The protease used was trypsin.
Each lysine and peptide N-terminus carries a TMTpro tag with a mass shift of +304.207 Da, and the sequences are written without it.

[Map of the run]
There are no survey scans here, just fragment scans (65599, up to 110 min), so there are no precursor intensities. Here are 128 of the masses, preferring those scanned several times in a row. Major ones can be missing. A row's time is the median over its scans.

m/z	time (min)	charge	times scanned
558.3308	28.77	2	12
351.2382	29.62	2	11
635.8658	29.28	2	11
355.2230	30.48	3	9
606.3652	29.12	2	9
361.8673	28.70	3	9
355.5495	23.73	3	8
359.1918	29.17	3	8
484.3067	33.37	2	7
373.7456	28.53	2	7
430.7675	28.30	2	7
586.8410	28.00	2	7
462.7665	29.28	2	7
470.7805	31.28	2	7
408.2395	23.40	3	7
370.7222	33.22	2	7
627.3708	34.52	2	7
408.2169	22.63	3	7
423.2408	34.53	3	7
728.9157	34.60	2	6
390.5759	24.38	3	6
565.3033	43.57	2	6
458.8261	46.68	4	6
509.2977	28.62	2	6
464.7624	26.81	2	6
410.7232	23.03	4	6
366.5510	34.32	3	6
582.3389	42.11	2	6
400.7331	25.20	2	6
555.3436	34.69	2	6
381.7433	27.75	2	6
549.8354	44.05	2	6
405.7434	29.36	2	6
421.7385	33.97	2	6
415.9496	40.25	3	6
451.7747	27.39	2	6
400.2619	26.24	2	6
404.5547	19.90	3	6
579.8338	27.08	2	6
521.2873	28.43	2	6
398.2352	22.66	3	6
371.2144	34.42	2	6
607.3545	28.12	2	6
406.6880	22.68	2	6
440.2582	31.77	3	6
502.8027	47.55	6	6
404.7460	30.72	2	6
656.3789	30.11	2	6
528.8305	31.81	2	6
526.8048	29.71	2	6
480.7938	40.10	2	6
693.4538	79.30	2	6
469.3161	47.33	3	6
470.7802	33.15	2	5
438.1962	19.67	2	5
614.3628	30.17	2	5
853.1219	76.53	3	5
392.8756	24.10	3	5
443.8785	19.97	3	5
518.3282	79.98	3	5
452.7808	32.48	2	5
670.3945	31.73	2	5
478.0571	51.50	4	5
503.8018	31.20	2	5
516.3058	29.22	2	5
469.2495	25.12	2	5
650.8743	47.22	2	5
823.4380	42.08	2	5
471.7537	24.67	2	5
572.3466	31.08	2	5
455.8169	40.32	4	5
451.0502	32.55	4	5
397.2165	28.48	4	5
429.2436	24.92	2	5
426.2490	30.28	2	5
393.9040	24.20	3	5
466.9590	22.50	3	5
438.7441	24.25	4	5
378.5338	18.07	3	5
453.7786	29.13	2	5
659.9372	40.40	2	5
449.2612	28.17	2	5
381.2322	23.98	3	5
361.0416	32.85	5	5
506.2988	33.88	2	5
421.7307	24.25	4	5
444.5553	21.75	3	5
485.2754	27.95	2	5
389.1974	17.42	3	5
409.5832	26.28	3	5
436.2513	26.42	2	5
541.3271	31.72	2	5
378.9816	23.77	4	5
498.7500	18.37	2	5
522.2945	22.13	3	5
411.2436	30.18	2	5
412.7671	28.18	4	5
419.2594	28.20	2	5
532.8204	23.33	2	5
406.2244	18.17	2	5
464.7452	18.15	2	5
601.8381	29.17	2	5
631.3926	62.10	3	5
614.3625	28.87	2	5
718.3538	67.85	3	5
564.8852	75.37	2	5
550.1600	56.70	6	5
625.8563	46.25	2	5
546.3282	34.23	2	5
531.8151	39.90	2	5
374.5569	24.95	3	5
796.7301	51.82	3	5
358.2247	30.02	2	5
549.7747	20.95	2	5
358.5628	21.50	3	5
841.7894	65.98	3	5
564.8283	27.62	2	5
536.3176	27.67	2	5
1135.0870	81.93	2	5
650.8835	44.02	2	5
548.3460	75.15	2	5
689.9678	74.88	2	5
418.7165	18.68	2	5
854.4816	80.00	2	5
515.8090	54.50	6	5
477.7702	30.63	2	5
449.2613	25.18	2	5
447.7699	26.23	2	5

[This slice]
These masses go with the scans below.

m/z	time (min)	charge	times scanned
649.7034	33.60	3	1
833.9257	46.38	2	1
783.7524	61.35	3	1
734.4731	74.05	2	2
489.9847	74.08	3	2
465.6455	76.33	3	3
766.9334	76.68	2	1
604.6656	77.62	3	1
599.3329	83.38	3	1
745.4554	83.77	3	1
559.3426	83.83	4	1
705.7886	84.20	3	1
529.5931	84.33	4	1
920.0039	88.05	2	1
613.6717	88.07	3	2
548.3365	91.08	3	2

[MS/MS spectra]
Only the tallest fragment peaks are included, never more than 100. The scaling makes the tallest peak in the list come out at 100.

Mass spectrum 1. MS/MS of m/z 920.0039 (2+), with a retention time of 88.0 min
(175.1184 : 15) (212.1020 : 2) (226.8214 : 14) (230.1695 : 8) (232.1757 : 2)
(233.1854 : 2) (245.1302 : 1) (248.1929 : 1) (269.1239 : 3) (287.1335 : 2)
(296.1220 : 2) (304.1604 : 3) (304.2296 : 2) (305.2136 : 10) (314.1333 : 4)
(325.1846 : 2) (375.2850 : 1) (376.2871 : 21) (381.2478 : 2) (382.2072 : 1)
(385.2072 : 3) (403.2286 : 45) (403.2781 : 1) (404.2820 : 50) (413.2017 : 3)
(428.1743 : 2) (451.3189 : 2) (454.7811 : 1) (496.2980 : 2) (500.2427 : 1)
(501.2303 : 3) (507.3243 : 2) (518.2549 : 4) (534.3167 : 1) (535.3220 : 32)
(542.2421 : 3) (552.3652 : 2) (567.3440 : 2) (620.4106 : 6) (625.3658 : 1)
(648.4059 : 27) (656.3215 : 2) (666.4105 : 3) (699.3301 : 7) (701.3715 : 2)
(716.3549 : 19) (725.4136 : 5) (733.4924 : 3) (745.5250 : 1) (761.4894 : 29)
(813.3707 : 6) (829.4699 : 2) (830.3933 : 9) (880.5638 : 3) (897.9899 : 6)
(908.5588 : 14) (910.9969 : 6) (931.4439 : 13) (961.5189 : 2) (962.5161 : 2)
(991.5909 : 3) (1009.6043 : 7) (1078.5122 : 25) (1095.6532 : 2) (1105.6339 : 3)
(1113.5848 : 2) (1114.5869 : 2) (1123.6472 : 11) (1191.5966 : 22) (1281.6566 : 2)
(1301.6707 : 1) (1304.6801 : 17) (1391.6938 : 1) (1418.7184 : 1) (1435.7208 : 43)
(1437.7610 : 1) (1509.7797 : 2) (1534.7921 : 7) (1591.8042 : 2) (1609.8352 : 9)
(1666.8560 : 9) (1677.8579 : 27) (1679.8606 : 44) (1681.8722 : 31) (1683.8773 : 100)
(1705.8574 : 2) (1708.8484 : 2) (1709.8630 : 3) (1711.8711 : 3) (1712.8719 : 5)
Best hit: VMLLFTNPTDVER
Certainty: 99%
Ions assigned: [(404.28, "b1"), (403.23, "y3"), (1435.72, "y12"), (535.32, "b2"), (761.49, "b4"), (648.41, "b3"), (1078.51, "y9"), (1191.60, "y10"), (376.29, "a1"), (716.35, "y6"), (1304.68, "y11"), (175.12, "y1"), (908.56, "b5"), (931.44, "y8"), (1123.65, "b7"), (305.21, "cleaved tag"), (830.39, "y7"), (699.33, "y6-NH3"), (1009.60, "b6"), (813.37, "y7-NH3"), (620.41, "a3"), (911.00, "prec-H2O 2+"), (314.13, "int PTD"), (518.25, "y4"), (501.23, "y4-NH3"), (413.20, "int PTDV"), (542.24, "int PTDVE"), (304.16, "y2"), (733.49, "a4"), (991.59, "b6-H2O"), (880.56, "a5"), (1105.63, "b7-H2O"), (296.12, "int PTD-H2O"), (1095.65, "a7"), (212.10, "int NP"), (428.17, "int NPTD"), (287.13, "y2-NH3"), (507.32, "a2"), (500.24, "y4-H2O"), (245.13, "int ML")]
Probable co-eluting peptide: VYGTPYQWGPNLLMYNTK, 3+, precursor 918.49. Ions: y1 451.32, y2 552.37, b2 567.34, y3 666.41, b4 725.41, y4 829.47, b7 1113.58

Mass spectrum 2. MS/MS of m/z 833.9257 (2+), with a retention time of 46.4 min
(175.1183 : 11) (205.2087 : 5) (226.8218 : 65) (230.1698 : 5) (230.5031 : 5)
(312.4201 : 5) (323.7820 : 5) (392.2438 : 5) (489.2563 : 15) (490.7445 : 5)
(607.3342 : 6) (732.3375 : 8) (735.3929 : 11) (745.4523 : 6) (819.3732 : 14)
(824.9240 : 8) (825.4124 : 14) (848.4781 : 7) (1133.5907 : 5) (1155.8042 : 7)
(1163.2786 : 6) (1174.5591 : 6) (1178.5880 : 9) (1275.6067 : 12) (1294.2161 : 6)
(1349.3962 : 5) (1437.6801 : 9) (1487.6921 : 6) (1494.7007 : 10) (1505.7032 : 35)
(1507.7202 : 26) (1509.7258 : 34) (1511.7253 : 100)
Best hit: STNQLSGGEWQR
Certainty: 99%
Ions assigned: [(489.26, "y3"), (825.41, "prec-NH3 2+"), (819.37, "y7"), (1275.61, "y11"), (735.39, "b4"), (175.12, "y1"), (1178.59, "b9"), (824.92, "prec-H2O 2+"), (732.34, "y6"), (848.48, "b5"), (1174.56, "y10"), (607.33, "b3"), (392.24, "b1")]

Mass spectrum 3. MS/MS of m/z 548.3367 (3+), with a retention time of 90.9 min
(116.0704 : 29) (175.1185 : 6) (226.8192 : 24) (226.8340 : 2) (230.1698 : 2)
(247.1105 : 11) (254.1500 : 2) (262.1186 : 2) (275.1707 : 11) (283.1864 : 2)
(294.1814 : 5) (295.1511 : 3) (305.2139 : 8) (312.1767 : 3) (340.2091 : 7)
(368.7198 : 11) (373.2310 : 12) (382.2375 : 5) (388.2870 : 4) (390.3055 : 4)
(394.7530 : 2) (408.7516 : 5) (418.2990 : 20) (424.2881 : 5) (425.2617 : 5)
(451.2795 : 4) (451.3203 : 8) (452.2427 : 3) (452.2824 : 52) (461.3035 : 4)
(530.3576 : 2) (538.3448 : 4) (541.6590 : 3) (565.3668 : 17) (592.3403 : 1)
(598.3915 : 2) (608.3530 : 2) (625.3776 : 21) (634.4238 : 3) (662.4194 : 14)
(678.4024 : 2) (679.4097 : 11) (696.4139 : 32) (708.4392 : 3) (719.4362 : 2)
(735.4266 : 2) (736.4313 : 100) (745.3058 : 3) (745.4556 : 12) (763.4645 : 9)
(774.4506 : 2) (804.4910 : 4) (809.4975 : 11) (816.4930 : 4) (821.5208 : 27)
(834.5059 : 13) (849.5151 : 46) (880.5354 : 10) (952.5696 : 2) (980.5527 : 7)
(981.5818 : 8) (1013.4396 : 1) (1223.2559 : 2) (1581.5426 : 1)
Best hit: FPITAIASILHR
Certainty: 99%
Ions assigned: [(452.28, "b1"), (696.41, "y6"), (625.38, "y5"), (662.42, "b3"), (834.51, "b5"), (745.46, "b4-H2O"), (809.50, "y7"), (880.54, "y8"), (763.46, "b4"), (981.58, "y9"), (305.21, "cleaved tag"), (175.12, "y1"), (425.26, "y3"), (424.29, "a1"), (816.49, "b5-H2O"), (538.34, "y4"), (312.18, "y2"), (634.42, "a3"), (295.15, "y2-NH3"), (608.35, "y5-NH3"), (678.40, "y6-H2O")]

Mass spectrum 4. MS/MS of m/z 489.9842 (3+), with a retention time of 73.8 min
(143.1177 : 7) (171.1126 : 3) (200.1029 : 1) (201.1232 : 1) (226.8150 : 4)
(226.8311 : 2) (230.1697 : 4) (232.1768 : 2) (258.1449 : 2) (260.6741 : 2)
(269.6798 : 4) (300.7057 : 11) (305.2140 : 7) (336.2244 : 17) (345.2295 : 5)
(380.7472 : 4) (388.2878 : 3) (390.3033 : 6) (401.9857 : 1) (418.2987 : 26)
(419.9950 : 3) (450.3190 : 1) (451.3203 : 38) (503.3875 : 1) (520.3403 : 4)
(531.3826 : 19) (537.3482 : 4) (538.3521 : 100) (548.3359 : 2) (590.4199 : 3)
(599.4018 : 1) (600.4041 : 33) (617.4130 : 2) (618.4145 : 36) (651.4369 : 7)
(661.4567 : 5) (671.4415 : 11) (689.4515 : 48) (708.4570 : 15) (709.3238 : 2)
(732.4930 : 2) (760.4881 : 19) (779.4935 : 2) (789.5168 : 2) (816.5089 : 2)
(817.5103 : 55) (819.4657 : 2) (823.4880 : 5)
Best hit: LLSAAGLSK
Certainty: 99%
Ions assigned: [(538.35, "y2"), (817.51, "b6"), (689.45, "b4"), (451.32, "y1"), (618.41, "b3"), (600.40, "b3-H2O"), (418.30, "b1"), (531.38, "b2"), (760.49, "b5"), (708.46, "y4"), (671.44, "b4-H2O"), (143.12, "int GL-CO"), (305.21, "cleaved tag"), (651.44, "y3"), (390.30, "a1"), (661.46, "a4"), (269.68, "y2 2+"), (520.34, "y2-H2O"), (590.42, "a3"), (171.11, "int GL"), (732.49, "a5"), (779.49, "y5"), (258.14, "int GLS"), (260.67, "y2-H2O 2+"), (789.52, "a6"), (200.10, "int AAG"), (503.39, "a2"), (201.12, "int LS")]

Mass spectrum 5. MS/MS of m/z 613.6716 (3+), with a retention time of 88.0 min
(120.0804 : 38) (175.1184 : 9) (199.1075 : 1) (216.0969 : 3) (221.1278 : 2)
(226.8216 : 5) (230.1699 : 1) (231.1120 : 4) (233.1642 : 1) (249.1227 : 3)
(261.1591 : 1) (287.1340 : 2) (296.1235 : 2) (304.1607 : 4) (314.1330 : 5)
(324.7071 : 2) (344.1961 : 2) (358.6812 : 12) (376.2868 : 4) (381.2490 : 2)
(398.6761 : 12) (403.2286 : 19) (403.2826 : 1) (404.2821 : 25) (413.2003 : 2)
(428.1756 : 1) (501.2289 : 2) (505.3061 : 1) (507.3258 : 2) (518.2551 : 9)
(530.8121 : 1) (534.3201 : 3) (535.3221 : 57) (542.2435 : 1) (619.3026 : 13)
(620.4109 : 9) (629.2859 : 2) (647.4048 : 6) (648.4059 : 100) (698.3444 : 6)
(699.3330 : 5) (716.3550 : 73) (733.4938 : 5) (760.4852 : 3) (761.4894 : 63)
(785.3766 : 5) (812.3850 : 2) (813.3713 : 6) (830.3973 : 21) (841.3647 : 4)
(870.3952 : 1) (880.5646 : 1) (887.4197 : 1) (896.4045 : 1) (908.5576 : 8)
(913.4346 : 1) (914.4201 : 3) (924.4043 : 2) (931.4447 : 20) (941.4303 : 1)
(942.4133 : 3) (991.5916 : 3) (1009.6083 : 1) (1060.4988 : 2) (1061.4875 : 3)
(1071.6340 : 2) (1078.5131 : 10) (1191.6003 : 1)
Same neutral mass as scan 1, in a different charge state and at about the same time. Recurring here: that scan's y2, y3, y4, y6, y7, y8, y9 and y10.
Best hit: VMLLFTNPTDVER
Certainty: 99%
Ions assigned: [(648.41, "b3"), (716.36, "y6"), (761.49, "b4"), (535.32, "b2"), (120.08, "F immonium"), (404.28, "b1"), (830.40, "y7"), (931.44, "y8"), (403.23, "y3"), (619.30, "y5"), (358.68, "y6 2+"), (1078.51, "y9"), (175.12, "y1"), (620.41, "a3"), (518.26, "y4"), (908.56, "b5"), (698.34, "y6-H2O"), (813.37, "y7-NH3"), (733.49, "a4"), (699.33, "y6-NH3"), (314.13, "int PTD"), (231.11, "int FT-H2O"), (376.29, "a1"), (304.16, "y2"), (1061.49, "y9-NH3"), (249.12, "int FT"), (991.59, "b6-H2O"), (914.42, "y8-NH3"), (216.10, "int TN"), (1060.50, "y9-H2O"), (221.13, "int FT-CO"), (287.13, "y2-NH3"), (812.39, "y7-H2O"), (413.20, "int PTDV"), (507.33, "a2"), (296.12, "int PTD-H2O"), (501.23, "y4-NH3"), (880.56, "a5"), (199.11, "int PT"), (913.43, "y8-H2O"), (1191.60, "y10"), (542.24, "int PTDVE"), (261.16, "int LF"), (1009.61, "b6"), (233.16, "int LF-CO"), (428.18, "int NPTD")]

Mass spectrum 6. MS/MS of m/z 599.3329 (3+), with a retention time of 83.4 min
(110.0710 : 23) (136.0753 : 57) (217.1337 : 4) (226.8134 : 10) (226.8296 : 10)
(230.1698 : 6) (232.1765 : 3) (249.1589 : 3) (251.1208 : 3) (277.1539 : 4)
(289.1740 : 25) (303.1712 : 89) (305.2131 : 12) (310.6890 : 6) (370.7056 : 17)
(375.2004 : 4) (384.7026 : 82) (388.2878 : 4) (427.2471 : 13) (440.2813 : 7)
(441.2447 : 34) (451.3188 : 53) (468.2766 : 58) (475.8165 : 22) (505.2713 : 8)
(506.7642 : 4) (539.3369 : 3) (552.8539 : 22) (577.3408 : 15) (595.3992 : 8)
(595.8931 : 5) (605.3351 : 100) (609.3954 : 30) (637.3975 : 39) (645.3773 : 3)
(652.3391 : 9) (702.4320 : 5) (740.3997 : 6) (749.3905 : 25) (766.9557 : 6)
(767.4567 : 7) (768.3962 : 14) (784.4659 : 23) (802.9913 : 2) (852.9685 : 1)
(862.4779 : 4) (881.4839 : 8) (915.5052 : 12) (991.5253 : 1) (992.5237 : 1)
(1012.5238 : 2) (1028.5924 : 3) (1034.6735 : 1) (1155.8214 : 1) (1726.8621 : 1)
Best hit: YHYLMFWK
Certainty: 99%
Ions assigned: [(605.34, "b2"), (303.17, "b2 2+"), (384.70, "b3 2+"), (468.28, "b1"), (136.08, "Y immonium"), (451.32, "y1"), (637.40, "y2"), (441.24, "b4 2+"), (110.07, "H immonium"), (784.47, "y3"), (577.34, "a2"), (768.40, "b3"), (915.51, "y4"), (305.21, "cleaved tag"), (881.48, "b4"), (440.28, "a1"), (740.40, "a3"), (310.69, "y2-NH3 2+"), (277.15, "int YL"), (506.76, "b5 2+"), (249.16, "int YL-CO"), (1028.59, "y5"), (1012.52, "b5")]

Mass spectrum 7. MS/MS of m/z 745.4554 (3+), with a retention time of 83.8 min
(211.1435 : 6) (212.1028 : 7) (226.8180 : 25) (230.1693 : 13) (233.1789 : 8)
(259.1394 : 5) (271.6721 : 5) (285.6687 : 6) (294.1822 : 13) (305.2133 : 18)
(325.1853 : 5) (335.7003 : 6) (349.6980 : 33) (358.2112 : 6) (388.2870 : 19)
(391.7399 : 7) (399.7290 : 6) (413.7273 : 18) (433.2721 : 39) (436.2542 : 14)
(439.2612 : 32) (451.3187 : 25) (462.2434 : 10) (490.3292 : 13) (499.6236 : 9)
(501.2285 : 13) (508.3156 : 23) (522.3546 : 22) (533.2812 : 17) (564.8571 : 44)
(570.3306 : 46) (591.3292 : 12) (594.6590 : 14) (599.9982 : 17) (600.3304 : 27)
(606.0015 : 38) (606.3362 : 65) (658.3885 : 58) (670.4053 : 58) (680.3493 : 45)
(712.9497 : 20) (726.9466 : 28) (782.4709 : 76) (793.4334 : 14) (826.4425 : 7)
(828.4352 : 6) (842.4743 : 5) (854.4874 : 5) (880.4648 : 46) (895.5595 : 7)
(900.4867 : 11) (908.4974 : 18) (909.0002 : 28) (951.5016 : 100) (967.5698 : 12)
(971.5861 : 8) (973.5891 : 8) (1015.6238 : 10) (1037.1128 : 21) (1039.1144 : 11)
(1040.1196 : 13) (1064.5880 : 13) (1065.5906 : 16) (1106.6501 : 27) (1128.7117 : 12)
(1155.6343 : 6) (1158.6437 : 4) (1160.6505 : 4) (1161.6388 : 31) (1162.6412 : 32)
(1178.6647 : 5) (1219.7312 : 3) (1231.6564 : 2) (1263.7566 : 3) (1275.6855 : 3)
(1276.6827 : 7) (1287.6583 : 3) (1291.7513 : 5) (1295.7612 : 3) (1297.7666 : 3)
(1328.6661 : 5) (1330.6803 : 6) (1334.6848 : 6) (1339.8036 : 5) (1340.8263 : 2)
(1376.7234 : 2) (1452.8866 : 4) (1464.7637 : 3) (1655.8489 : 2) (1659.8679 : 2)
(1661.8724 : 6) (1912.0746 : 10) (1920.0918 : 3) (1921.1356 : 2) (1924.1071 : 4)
Best hit: MFKLPNLPYAK
Certainty: 99%
Ions assigned: [(782.47, "y4"), (670.41, "b6 2+"), (564.86, "b4 2+"), (726.95, "b7 2+"), (1106.65, "y7"), (451.32, "y1"), (508.32, "b3 2+"), (522.35, "y2"), (305.21, "cleaved tag"), (436.25, "b1"), (1128.71, "b4"), (1015.62, "b3"), (895.56, "y5"), (391.74, "y4 2+"), (325.19, "int LPN"), (1339.80, "b6"), (1452.89, "b7"), (1219.73, "y8")]
Probable co-eluting peptide: QHQQGKPTSTNPIASIFAWTR, 4+, precursor 744.91. Ions: y3 462.24, y4 533.28, b2 570.33, y5 680.35, y6 793.43, b4 826.44, y7 880.46, y8 951.50, y9 1064.59, y10 1161.64, y11 1275.69, y12 1376.72, y15 1661.87

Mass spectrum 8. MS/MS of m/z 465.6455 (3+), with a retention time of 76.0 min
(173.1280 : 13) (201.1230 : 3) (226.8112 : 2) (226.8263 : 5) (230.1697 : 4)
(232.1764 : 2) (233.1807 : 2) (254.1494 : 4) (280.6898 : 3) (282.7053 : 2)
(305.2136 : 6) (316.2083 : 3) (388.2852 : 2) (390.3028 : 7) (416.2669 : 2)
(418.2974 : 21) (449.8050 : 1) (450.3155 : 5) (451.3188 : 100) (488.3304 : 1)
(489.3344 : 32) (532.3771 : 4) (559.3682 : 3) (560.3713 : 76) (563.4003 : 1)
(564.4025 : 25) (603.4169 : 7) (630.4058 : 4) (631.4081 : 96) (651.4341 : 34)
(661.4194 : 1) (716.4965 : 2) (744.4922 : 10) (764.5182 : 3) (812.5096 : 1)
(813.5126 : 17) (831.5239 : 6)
Best hit: IAAALSIK
Certainty: 99%
Ions assigned: [(451.32, "y1"), (631.41, "b4"), (560.37, "b3"), (651.43, "y3"), (489.33, "b2"), (564.40, "y2"), (418.30, "b1"), (813.51, "b6-H2O"), (173.13, "int LS-CO"), (744.49, "b5"), (603.42, "a4"), (390.30, "a1"), (831.52, "b6"), (305.21, "cleaved tag"), (532.38, "a3"), (201.12, "int LS"), (764.52, "y4"), (282.71, "y2 2+"), (716.50, "a5")]

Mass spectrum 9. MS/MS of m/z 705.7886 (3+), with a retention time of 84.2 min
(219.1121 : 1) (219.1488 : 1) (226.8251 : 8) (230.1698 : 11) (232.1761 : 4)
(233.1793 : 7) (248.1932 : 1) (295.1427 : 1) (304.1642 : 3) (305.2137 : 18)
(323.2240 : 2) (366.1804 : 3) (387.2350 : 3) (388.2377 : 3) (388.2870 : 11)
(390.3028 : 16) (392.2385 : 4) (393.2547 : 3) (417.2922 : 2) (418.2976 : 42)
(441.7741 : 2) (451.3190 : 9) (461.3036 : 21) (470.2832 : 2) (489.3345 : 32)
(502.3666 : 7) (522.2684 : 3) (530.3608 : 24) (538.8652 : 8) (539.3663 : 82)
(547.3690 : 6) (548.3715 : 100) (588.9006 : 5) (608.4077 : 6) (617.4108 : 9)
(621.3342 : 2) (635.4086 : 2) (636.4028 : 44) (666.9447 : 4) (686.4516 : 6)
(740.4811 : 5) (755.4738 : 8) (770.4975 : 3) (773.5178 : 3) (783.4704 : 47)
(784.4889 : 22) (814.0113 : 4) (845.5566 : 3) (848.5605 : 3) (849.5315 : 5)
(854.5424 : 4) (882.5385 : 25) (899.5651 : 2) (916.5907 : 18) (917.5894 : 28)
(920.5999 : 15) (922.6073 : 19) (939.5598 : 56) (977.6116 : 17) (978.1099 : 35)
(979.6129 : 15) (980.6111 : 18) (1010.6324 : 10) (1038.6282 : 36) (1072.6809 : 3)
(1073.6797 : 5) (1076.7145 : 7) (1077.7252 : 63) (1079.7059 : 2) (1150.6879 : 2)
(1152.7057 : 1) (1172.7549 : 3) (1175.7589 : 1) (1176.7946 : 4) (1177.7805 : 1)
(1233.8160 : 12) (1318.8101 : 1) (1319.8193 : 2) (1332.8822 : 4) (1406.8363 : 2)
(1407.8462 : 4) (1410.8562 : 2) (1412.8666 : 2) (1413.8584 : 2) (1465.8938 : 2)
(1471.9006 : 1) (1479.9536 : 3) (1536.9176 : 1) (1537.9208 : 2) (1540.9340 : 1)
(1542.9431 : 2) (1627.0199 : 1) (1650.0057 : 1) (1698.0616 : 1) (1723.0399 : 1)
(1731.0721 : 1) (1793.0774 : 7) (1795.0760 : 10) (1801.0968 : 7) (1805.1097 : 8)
Best hit: IAFFVGVPKPK
Certainty: 99%
Ions assigned: [(548.37, "y2"), (539.37, "y4 2+"), (1077.73, "y4"), (939.56, "b6"), (783.47, "b4"), (636.40, "b3"), (418.30, "b1"), (1038.63, "b7"), (489.33, "b2"), (882.54, "b5"), (530.36, "y2-H2O"), (784.49, "b9 2+"), (305.21, "cleaved tag"), (390.30, "a1"), (1233.82, "y6"), (1010.63, "a7"), (617.41, "y6 2+"), (451.32, "y1"), (755.47, "a4"), (686.45, "int GVPK"), (608.41, "a3"), (740.48, "y8 2+"), (849.53, "y10 2+"), (588.90, "y5 2+"), (854.54, "a5"), (1332.88, "y7"), (814.01, "y9 2+"), (666.94, "y7 2+"), (1176.79, "y5"), (366.18, "int AFF"), (304.16, "int FVG"), (1479.95, "y8"), (219.11, "int AF"), (1627.02, "y9"), (295.14, "int FF"), (1698.06, "y10")]

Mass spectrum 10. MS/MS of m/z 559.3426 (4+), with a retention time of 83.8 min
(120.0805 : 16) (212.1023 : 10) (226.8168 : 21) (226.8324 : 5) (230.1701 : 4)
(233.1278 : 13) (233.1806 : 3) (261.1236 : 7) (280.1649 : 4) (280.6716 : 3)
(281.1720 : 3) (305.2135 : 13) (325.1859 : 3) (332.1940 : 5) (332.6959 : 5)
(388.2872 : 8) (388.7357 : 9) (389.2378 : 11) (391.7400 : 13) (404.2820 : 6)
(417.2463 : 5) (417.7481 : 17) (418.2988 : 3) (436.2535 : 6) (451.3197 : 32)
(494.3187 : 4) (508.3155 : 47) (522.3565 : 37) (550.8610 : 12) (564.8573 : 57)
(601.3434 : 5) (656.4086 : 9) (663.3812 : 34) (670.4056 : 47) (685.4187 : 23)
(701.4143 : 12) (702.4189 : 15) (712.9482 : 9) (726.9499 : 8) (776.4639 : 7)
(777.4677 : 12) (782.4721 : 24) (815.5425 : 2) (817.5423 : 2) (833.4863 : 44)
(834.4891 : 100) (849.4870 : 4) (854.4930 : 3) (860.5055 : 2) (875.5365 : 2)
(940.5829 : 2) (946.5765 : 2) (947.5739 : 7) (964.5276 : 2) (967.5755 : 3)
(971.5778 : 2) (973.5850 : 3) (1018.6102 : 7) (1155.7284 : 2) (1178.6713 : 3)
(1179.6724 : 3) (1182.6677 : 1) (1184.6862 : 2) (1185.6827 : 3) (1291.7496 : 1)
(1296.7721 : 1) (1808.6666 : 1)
Same neutral mass as scan 7, in a different charge state and at about the same time. Recurring here: that scan's b3 2+, b4 2+, b6 2+, b7 2+, y1, y2, y4 and y4 2+.
Best hit: MFKLPNLPYAK
Certainty: 99%
Ions assigned: [(564.86, "b4 2+"), (508.32, "b3 2+"), (670.41, "b6 2+"), (522.36, "y2"), (451.32, "y1"), (782.47, "y4"), (685.42, "y3"), (120.08, "F immonium"), (305.21, "cleaved tag"), (391.74, "y4 2+"), (726.95, "b7 2+"), (436.25, "b1"), (325.19, "int LPN")]

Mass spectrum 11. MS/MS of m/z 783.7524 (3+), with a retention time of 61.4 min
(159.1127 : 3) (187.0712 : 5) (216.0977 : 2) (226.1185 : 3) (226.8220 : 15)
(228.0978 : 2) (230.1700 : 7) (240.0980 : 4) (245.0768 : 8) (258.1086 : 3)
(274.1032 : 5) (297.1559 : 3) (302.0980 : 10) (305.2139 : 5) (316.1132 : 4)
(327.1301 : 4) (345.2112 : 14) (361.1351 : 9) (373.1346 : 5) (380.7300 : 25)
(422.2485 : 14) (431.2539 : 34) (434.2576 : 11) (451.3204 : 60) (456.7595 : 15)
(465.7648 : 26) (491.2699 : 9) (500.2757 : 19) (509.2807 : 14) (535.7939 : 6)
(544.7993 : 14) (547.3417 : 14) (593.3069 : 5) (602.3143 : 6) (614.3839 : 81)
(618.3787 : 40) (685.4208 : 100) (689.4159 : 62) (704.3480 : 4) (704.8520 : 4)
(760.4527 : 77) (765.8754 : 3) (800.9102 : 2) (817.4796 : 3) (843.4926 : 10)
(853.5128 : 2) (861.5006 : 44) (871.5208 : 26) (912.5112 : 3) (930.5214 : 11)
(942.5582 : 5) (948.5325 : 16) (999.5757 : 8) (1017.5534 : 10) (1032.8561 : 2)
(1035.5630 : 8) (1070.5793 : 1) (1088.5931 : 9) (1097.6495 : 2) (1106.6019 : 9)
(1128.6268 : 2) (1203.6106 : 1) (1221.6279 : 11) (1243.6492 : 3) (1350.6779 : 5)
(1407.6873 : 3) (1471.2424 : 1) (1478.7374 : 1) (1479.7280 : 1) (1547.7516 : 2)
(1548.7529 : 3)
Best hit: ELAAATSSADEGASVAYK
Certainty: 99%
Ions assigned: [(685.42, "y3"), (614.38, "y2"), (760.45, "b5"), (689.42, "b4"), (451.32, "y1"), (861.50, "b6"), (618.38, "b3"), (871.52, "y5"), (948.53, "b7"), (547.34, "b2"), (1221.63, "b10"), (930.52, "b7-H2O"), (434.26, "b1"), (1017.55, "b8-H2O"), (302.10, "int DEG"), (843.49, "b6-H2O"), (361.14, "int SSAD"), (1106.60, "b9"), (1088.59, "b9-H2O"), (245.08, "int DE"), (1035.56, "b8"), (999.58, "y7"), (305.21, "cleaved tag"), (187.07, "int AD"), (942.56, "y6"), (1350.68, "b11"), (274.10, "int SAD"), (373.13, "int ADEG"), (240.10, "int EGA-H2O"), (316.11, "int ADE"), (1548.75, "b14-H2O iso1"), (1407.69, "b12"), (258.11, "int EGA"), (1243.65, "y9"), (1547.75, "b14-H2O"), (1128.63, "y8"), (216.10, "int GAS"), (853.51, "y5-H2O"), (1479.73, "b13 iso1"), (1203.61, "b10-H2O"), (1478.74, "b13")]

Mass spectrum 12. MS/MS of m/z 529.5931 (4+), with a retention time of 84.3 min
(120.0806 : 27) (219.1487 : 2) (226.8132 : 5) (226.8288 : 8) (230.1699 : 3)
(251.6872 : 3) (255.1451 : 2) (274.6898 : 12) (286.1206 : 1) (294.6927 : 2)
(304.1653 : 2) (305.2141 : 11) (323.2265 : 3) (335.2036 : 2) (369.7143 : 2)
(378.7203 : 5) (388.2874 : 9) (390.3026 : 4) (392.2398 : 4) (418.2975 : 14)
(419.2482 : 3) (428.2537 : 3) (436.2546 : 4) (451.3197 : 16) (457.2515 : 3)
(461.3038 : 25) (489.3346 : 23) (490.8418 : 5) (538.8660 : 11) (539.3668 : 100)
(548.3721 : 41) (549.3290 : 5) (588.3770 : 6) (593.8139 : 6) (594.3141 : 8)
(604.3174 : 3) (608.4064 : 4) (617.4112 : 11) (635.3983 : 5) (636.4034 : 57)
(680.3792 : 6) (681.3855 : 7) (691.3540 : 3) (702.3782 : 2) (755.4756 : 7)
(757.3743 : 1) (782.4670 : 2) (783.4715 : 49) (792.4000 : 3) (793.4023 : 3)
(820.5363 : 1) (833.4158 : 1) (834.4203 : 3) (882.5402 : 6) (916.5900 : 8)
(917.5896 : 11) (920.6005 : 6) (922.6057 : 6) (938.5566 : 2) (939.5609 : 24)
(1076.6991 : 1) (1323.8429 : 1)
Same neutral mass as scan 9, in a different charge state and at about the same time. The peaks in common include scan 9's b3, b4, b5, b6, y1, y2, y4 2+ and y6 2+.
Best hit: IAFFVGVPKPK
Certainty: 99%
Ions assigned: [(539.37, "y4 2+"), (636.40, "b3"), (783.47, "b4"), (548.37, "y2"), (120.08, "F immonium"), (939.56, "b6"), (489.33, "b2"), (451.32, "y1"), (418.30, "b1"), (274.69, "y2 2+"), (617.41, "y6 2+"), (305.21, "cleaved tag"), (755.48, "a4"), (882.54, "b5"), (490.84, "y3 2+"), (608.41, "a3"), (390.30, "a1"), (304.17, "int FVG")]

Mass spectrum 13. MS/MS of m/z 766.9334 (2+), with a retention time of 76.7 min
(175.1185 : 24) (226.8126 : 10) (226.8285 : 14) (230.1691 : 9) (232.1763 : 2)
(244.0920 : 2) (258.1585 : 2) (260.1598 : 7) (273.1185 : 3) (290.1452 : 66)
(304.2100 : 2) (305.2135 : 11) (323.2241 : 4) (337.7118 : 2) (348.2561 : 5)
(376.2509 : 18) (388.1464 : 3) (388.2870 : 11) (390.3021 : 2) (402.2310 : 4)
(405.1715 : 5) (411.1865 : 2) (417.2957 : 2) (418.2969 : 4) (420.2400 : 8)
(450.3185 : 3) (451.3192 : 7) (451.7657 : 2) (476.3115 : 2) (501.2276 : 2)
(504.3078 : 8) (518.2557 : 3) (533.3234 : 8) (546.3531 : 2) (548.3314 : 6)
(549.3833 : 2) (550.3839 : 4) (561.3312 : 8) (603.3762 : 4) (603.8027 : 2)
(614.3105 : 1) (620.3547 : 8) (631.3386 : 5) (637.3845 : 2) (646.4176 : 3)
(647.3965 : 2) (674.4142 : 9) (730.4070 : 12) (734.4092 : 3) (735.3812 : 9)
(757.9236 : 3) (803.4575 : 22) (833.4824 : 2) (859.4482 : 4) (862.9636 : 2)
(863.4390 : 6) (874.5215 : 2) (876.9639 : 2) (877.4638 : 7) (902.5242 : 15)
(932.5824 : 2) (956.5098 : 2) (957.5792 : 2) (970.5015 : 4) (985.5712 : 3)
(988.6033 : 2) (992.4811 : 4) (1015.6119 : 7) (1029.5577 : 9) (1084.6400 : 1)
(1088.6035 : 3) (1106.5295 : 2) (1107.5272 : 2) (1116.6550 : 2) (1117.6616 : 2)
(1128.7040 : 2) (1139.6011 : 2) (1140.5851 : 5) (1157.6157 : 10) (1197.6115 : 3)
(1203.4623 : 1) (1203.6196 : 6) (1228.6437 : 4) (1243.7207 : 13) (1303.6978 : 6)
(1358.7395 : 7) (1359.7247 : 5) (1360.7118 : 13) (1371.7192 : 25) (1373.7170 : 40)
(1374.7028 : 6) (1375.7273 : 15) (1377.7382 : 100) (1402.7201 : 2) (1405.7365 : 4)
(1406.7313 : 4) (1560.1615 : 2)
Best hit: AQGIEVLLDDR
Certainty: 99%
Ions assigned: [(290.15, "y2"), (175.12, "y1"), (803.46, "b5"), (376.25, "b1"), (902.52, "b6"), (1243.72, "b9"), (730.41, "y6"), (305.21, "cleaved tag"), (1157.62, "y10"), (674.41, "b4"), (1029.56, "y9"), (504.31, "b2"), (561.33, "b3"), (1015.61, "b7"), (1358.74, "b10"), (405.17, "y3"), (1140.59, "y10-NH3"), (348.26, "a1"), (631.34, "y5"), (859.45, "y7"), (757.92, "prec-H2O 2+"), (646.42, "a4"), (518.26, "y4"), (388.15, "y3-NH3"), (273.12, "y2-NH3"), (476.31, "a2"), (1139.60, "y10-H2O"), (501.23, "y4-NH3"), (614.31, "y5-NH3")]

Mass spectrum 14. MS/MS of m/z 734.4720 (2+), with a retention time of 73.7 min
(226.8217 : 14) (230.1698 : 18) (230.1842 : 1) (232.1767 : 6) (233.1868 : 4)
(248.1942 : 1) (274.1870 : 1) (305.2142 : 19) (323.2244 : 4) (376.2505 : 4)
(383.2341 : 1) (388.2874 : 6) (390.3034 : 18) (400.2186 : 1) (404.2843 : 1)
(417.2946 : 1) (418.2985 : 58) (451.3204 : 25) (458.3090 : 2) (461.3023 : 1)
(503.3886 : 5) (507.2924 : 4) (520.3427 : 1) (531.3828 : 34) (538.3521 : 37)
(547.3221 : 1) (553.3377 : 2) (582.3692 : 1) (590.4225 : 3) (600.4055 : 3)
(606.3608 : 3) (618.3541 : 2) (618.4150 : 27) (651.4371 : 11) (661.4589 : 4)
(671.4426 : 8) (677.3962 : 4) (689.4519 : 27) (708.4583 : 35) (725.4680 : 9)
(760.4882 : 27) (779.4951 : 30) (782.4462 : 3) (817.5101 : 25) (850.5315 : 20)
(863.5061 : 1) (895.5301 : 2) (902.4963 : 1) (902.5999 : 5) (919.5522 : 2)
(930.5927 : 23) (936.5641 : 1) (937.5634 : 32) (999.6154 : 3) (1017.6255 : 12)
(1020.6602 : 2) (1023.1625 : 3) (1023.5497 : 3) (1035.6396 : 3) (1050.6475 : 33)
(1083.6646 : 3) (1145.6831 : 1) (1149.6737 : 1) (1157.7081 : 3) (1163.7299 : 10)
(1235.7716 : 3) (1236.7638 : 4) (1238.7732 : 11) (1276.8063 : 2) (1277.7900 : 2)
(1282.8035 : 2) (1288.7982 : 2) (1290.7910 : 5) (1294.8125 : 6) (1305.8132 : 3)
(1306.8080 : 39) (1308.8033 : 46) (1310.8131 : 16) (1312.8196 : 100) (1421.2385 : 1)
The same neutral mass as scan 4, at another charge and at about the same time. The peaks in common include scan 4's b4, b5, b6, y1, y2, y3, y4 and y5.
Best hit: LLSAAGLSK
Certainty: 99%
Ions assigned: [(418.30, "b1"), (538.35, "y2"), (708.46, "y4"), (531.38, "b2"), (1050.65, "y8"), (937.56, "y7"), (779.50, "y5"), (689.45, "b4"), (760.49, "b5"), (618.42, "b3"), (451.32, "y1"), (817.51, "b6"), (930.59, "b7"), (850.53, "y6"), (305.21, "cleaved tag"), (390.30, "a1"), (1017.63, "b8"), (651.44, "y3"), (725.47, "prec-H2O 2+"), (671.44, "b4-H2O"), (902.60, "a7"), (503.39, "a2"), (661.46, "a4"), (600.41, "b3-H2O"), (590.42, "a3"), (999.62, "b8-H2O"), (919.55, "y7-H2O"), (520.34, "y2-H2O")]

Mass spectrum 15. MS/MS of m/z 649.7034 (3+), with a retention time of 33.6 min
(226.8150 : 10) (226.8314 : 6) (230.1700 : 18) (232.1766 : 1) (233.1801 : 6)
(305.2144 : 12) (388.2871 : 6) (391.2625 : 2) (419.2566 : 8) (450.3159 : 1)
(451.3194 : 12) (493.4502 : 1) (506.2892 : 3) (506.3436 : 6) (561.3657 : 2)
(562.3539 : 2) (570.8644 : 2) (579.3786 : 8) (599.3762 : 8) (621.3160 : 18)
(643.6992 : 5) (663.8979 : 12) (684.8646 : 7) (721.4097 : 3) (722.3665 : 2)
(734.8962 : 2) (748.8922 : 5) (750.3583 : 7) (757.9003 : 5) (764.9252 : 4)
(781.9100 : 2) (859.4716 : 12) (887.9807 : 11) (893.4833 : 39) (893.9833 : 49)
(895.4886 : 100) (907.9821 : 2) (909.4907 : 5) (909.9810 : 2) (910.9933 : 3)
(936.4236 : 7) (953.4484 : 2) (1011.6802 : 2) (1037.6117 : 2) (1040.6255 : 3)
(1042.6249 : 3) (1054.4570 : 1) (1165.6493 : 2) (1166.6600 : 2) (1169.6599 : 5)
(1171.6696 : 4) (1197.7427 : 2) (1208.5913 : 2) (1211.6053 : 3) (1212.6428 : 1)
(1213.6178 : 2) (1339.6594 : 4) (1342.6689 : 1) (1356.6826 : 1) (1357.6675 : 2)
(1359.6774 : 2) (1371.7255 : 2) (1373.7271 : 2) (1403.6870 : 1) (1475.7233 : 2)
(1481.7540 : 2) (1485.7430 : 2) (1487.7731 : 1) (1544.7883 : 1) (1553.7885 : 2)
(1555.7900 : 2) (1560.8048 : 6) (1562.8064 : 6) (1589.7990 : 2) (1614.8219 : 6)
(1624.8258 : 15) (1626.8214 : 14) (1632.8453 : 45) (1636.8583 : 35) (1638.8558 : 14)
Best hit: NSDEGEKQK
Certainty: 99%
Ions assigned: [(621.32, "b3"), (451.32, "y1"), (663.90, "y6 2+"), (305.21, "cleaved tag"), (419.26, "b1"), (579.38, "y2"), (599.38, "y5 2+"), (750.36, "b4"), (684.86, "b7 2+"), (936.42, "b6"), (506.34, "y3 2+"), (643.70, "prec-H2O 3+"), (748.89, "b8 2+"), (764.93, "y8 2+"), (721.41, "y7 2+"), (506.29, "b2"), (562.35, "y2-NH3"), (1197.74, "y5"), (570.86, "y4 2+"), (561.37, "y2-H2O"), (1011.68, "y3"), (722.37, "a4"), (391.26, "a1")]

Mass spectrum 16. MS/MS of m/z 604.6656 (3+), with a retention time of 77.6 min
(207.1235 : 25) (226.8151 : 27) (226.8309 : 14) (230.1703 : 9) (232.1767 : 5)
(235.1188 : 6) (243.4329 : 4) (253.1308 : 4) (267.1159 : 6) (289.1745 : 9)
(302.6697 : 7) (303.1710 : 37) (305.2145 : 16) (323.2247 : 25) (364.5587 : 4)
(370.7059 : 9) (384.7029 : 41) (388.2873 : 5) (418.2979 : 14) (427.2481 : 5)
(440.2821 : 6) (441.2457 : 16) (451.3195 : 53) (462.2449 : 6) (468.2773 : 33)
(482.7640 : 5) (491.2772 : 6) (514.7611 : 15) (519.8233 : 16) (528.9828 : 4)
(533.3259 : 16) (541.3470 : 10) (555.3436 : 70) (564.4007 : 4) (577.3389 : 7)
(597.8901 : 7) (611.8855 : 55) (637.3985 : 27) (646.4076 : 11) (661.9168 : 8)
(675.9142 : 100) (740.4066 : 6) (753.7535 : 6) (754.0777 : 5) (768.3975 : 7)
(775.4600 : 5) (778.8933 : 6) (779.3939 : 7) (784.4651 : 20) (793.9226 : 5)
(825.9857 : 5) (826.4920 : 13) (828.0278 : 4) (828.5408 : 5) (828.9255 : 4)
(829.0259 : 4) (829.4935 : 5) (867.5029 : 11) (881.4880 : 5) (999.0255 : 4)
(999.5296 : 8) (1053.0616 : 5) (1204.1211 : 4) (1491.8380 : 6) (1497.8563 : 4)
Relative to scan 6, the neutral mass is about 16.00 Da heavier. Shared peaks include scan 6's b2 2+, b3, b3 2+, b4, b4 2+, y1, y2 and y3. Shifted by that mass, divided by the ion's charge: that scan's b5 2+ to 514.76.
Best hit: YHYLM[+15.9949]FWK
Certainty: 99%
Ions assigned: [(451.32, "y1"), (384.70, "b3 2+"), (303.17, "b2 2+"), (468.28, "b1"), (637.40, "y2"), (784.47, "y3"), (441.25, "b4 2+"), (305.21, "cleaved tag"), (514.76, "b5 2+"), (867.50, "y4-CH4SO"), (768.40, "b3"), (577.34, "a2"), (440.28, "a1"), (740.41, "a3"), (881.49, "b4")]

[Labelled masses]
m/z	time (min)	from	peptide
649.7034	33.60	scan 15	NSDEGEKQK
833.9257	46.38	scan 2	STNQLSGGEWQR
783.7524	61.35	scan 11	ELAAATSSADEGASVAYK
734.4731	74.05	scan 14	LLSAAGLSK
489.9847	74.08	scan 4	LLSAAGLSK
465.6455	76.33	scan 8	IAAALSIK
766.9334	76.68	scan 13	AQGIEVLLDDR
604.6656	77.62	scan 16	YHYLM[+15.9949]FWK
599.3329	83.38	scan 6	YHYLMFWK
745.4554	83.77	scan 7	MFKLPNLPYAK
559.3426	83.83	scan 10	MFKLPNLPYAK
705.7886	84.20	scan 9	IAFFVGVPKPK
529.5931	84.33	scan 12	IAFFVGVPKPK
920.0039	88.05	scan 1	VMLLFTNPTDVER
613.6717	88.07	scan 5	VMLLFTNPTDVER
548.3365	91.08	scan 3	FPITAIASILHR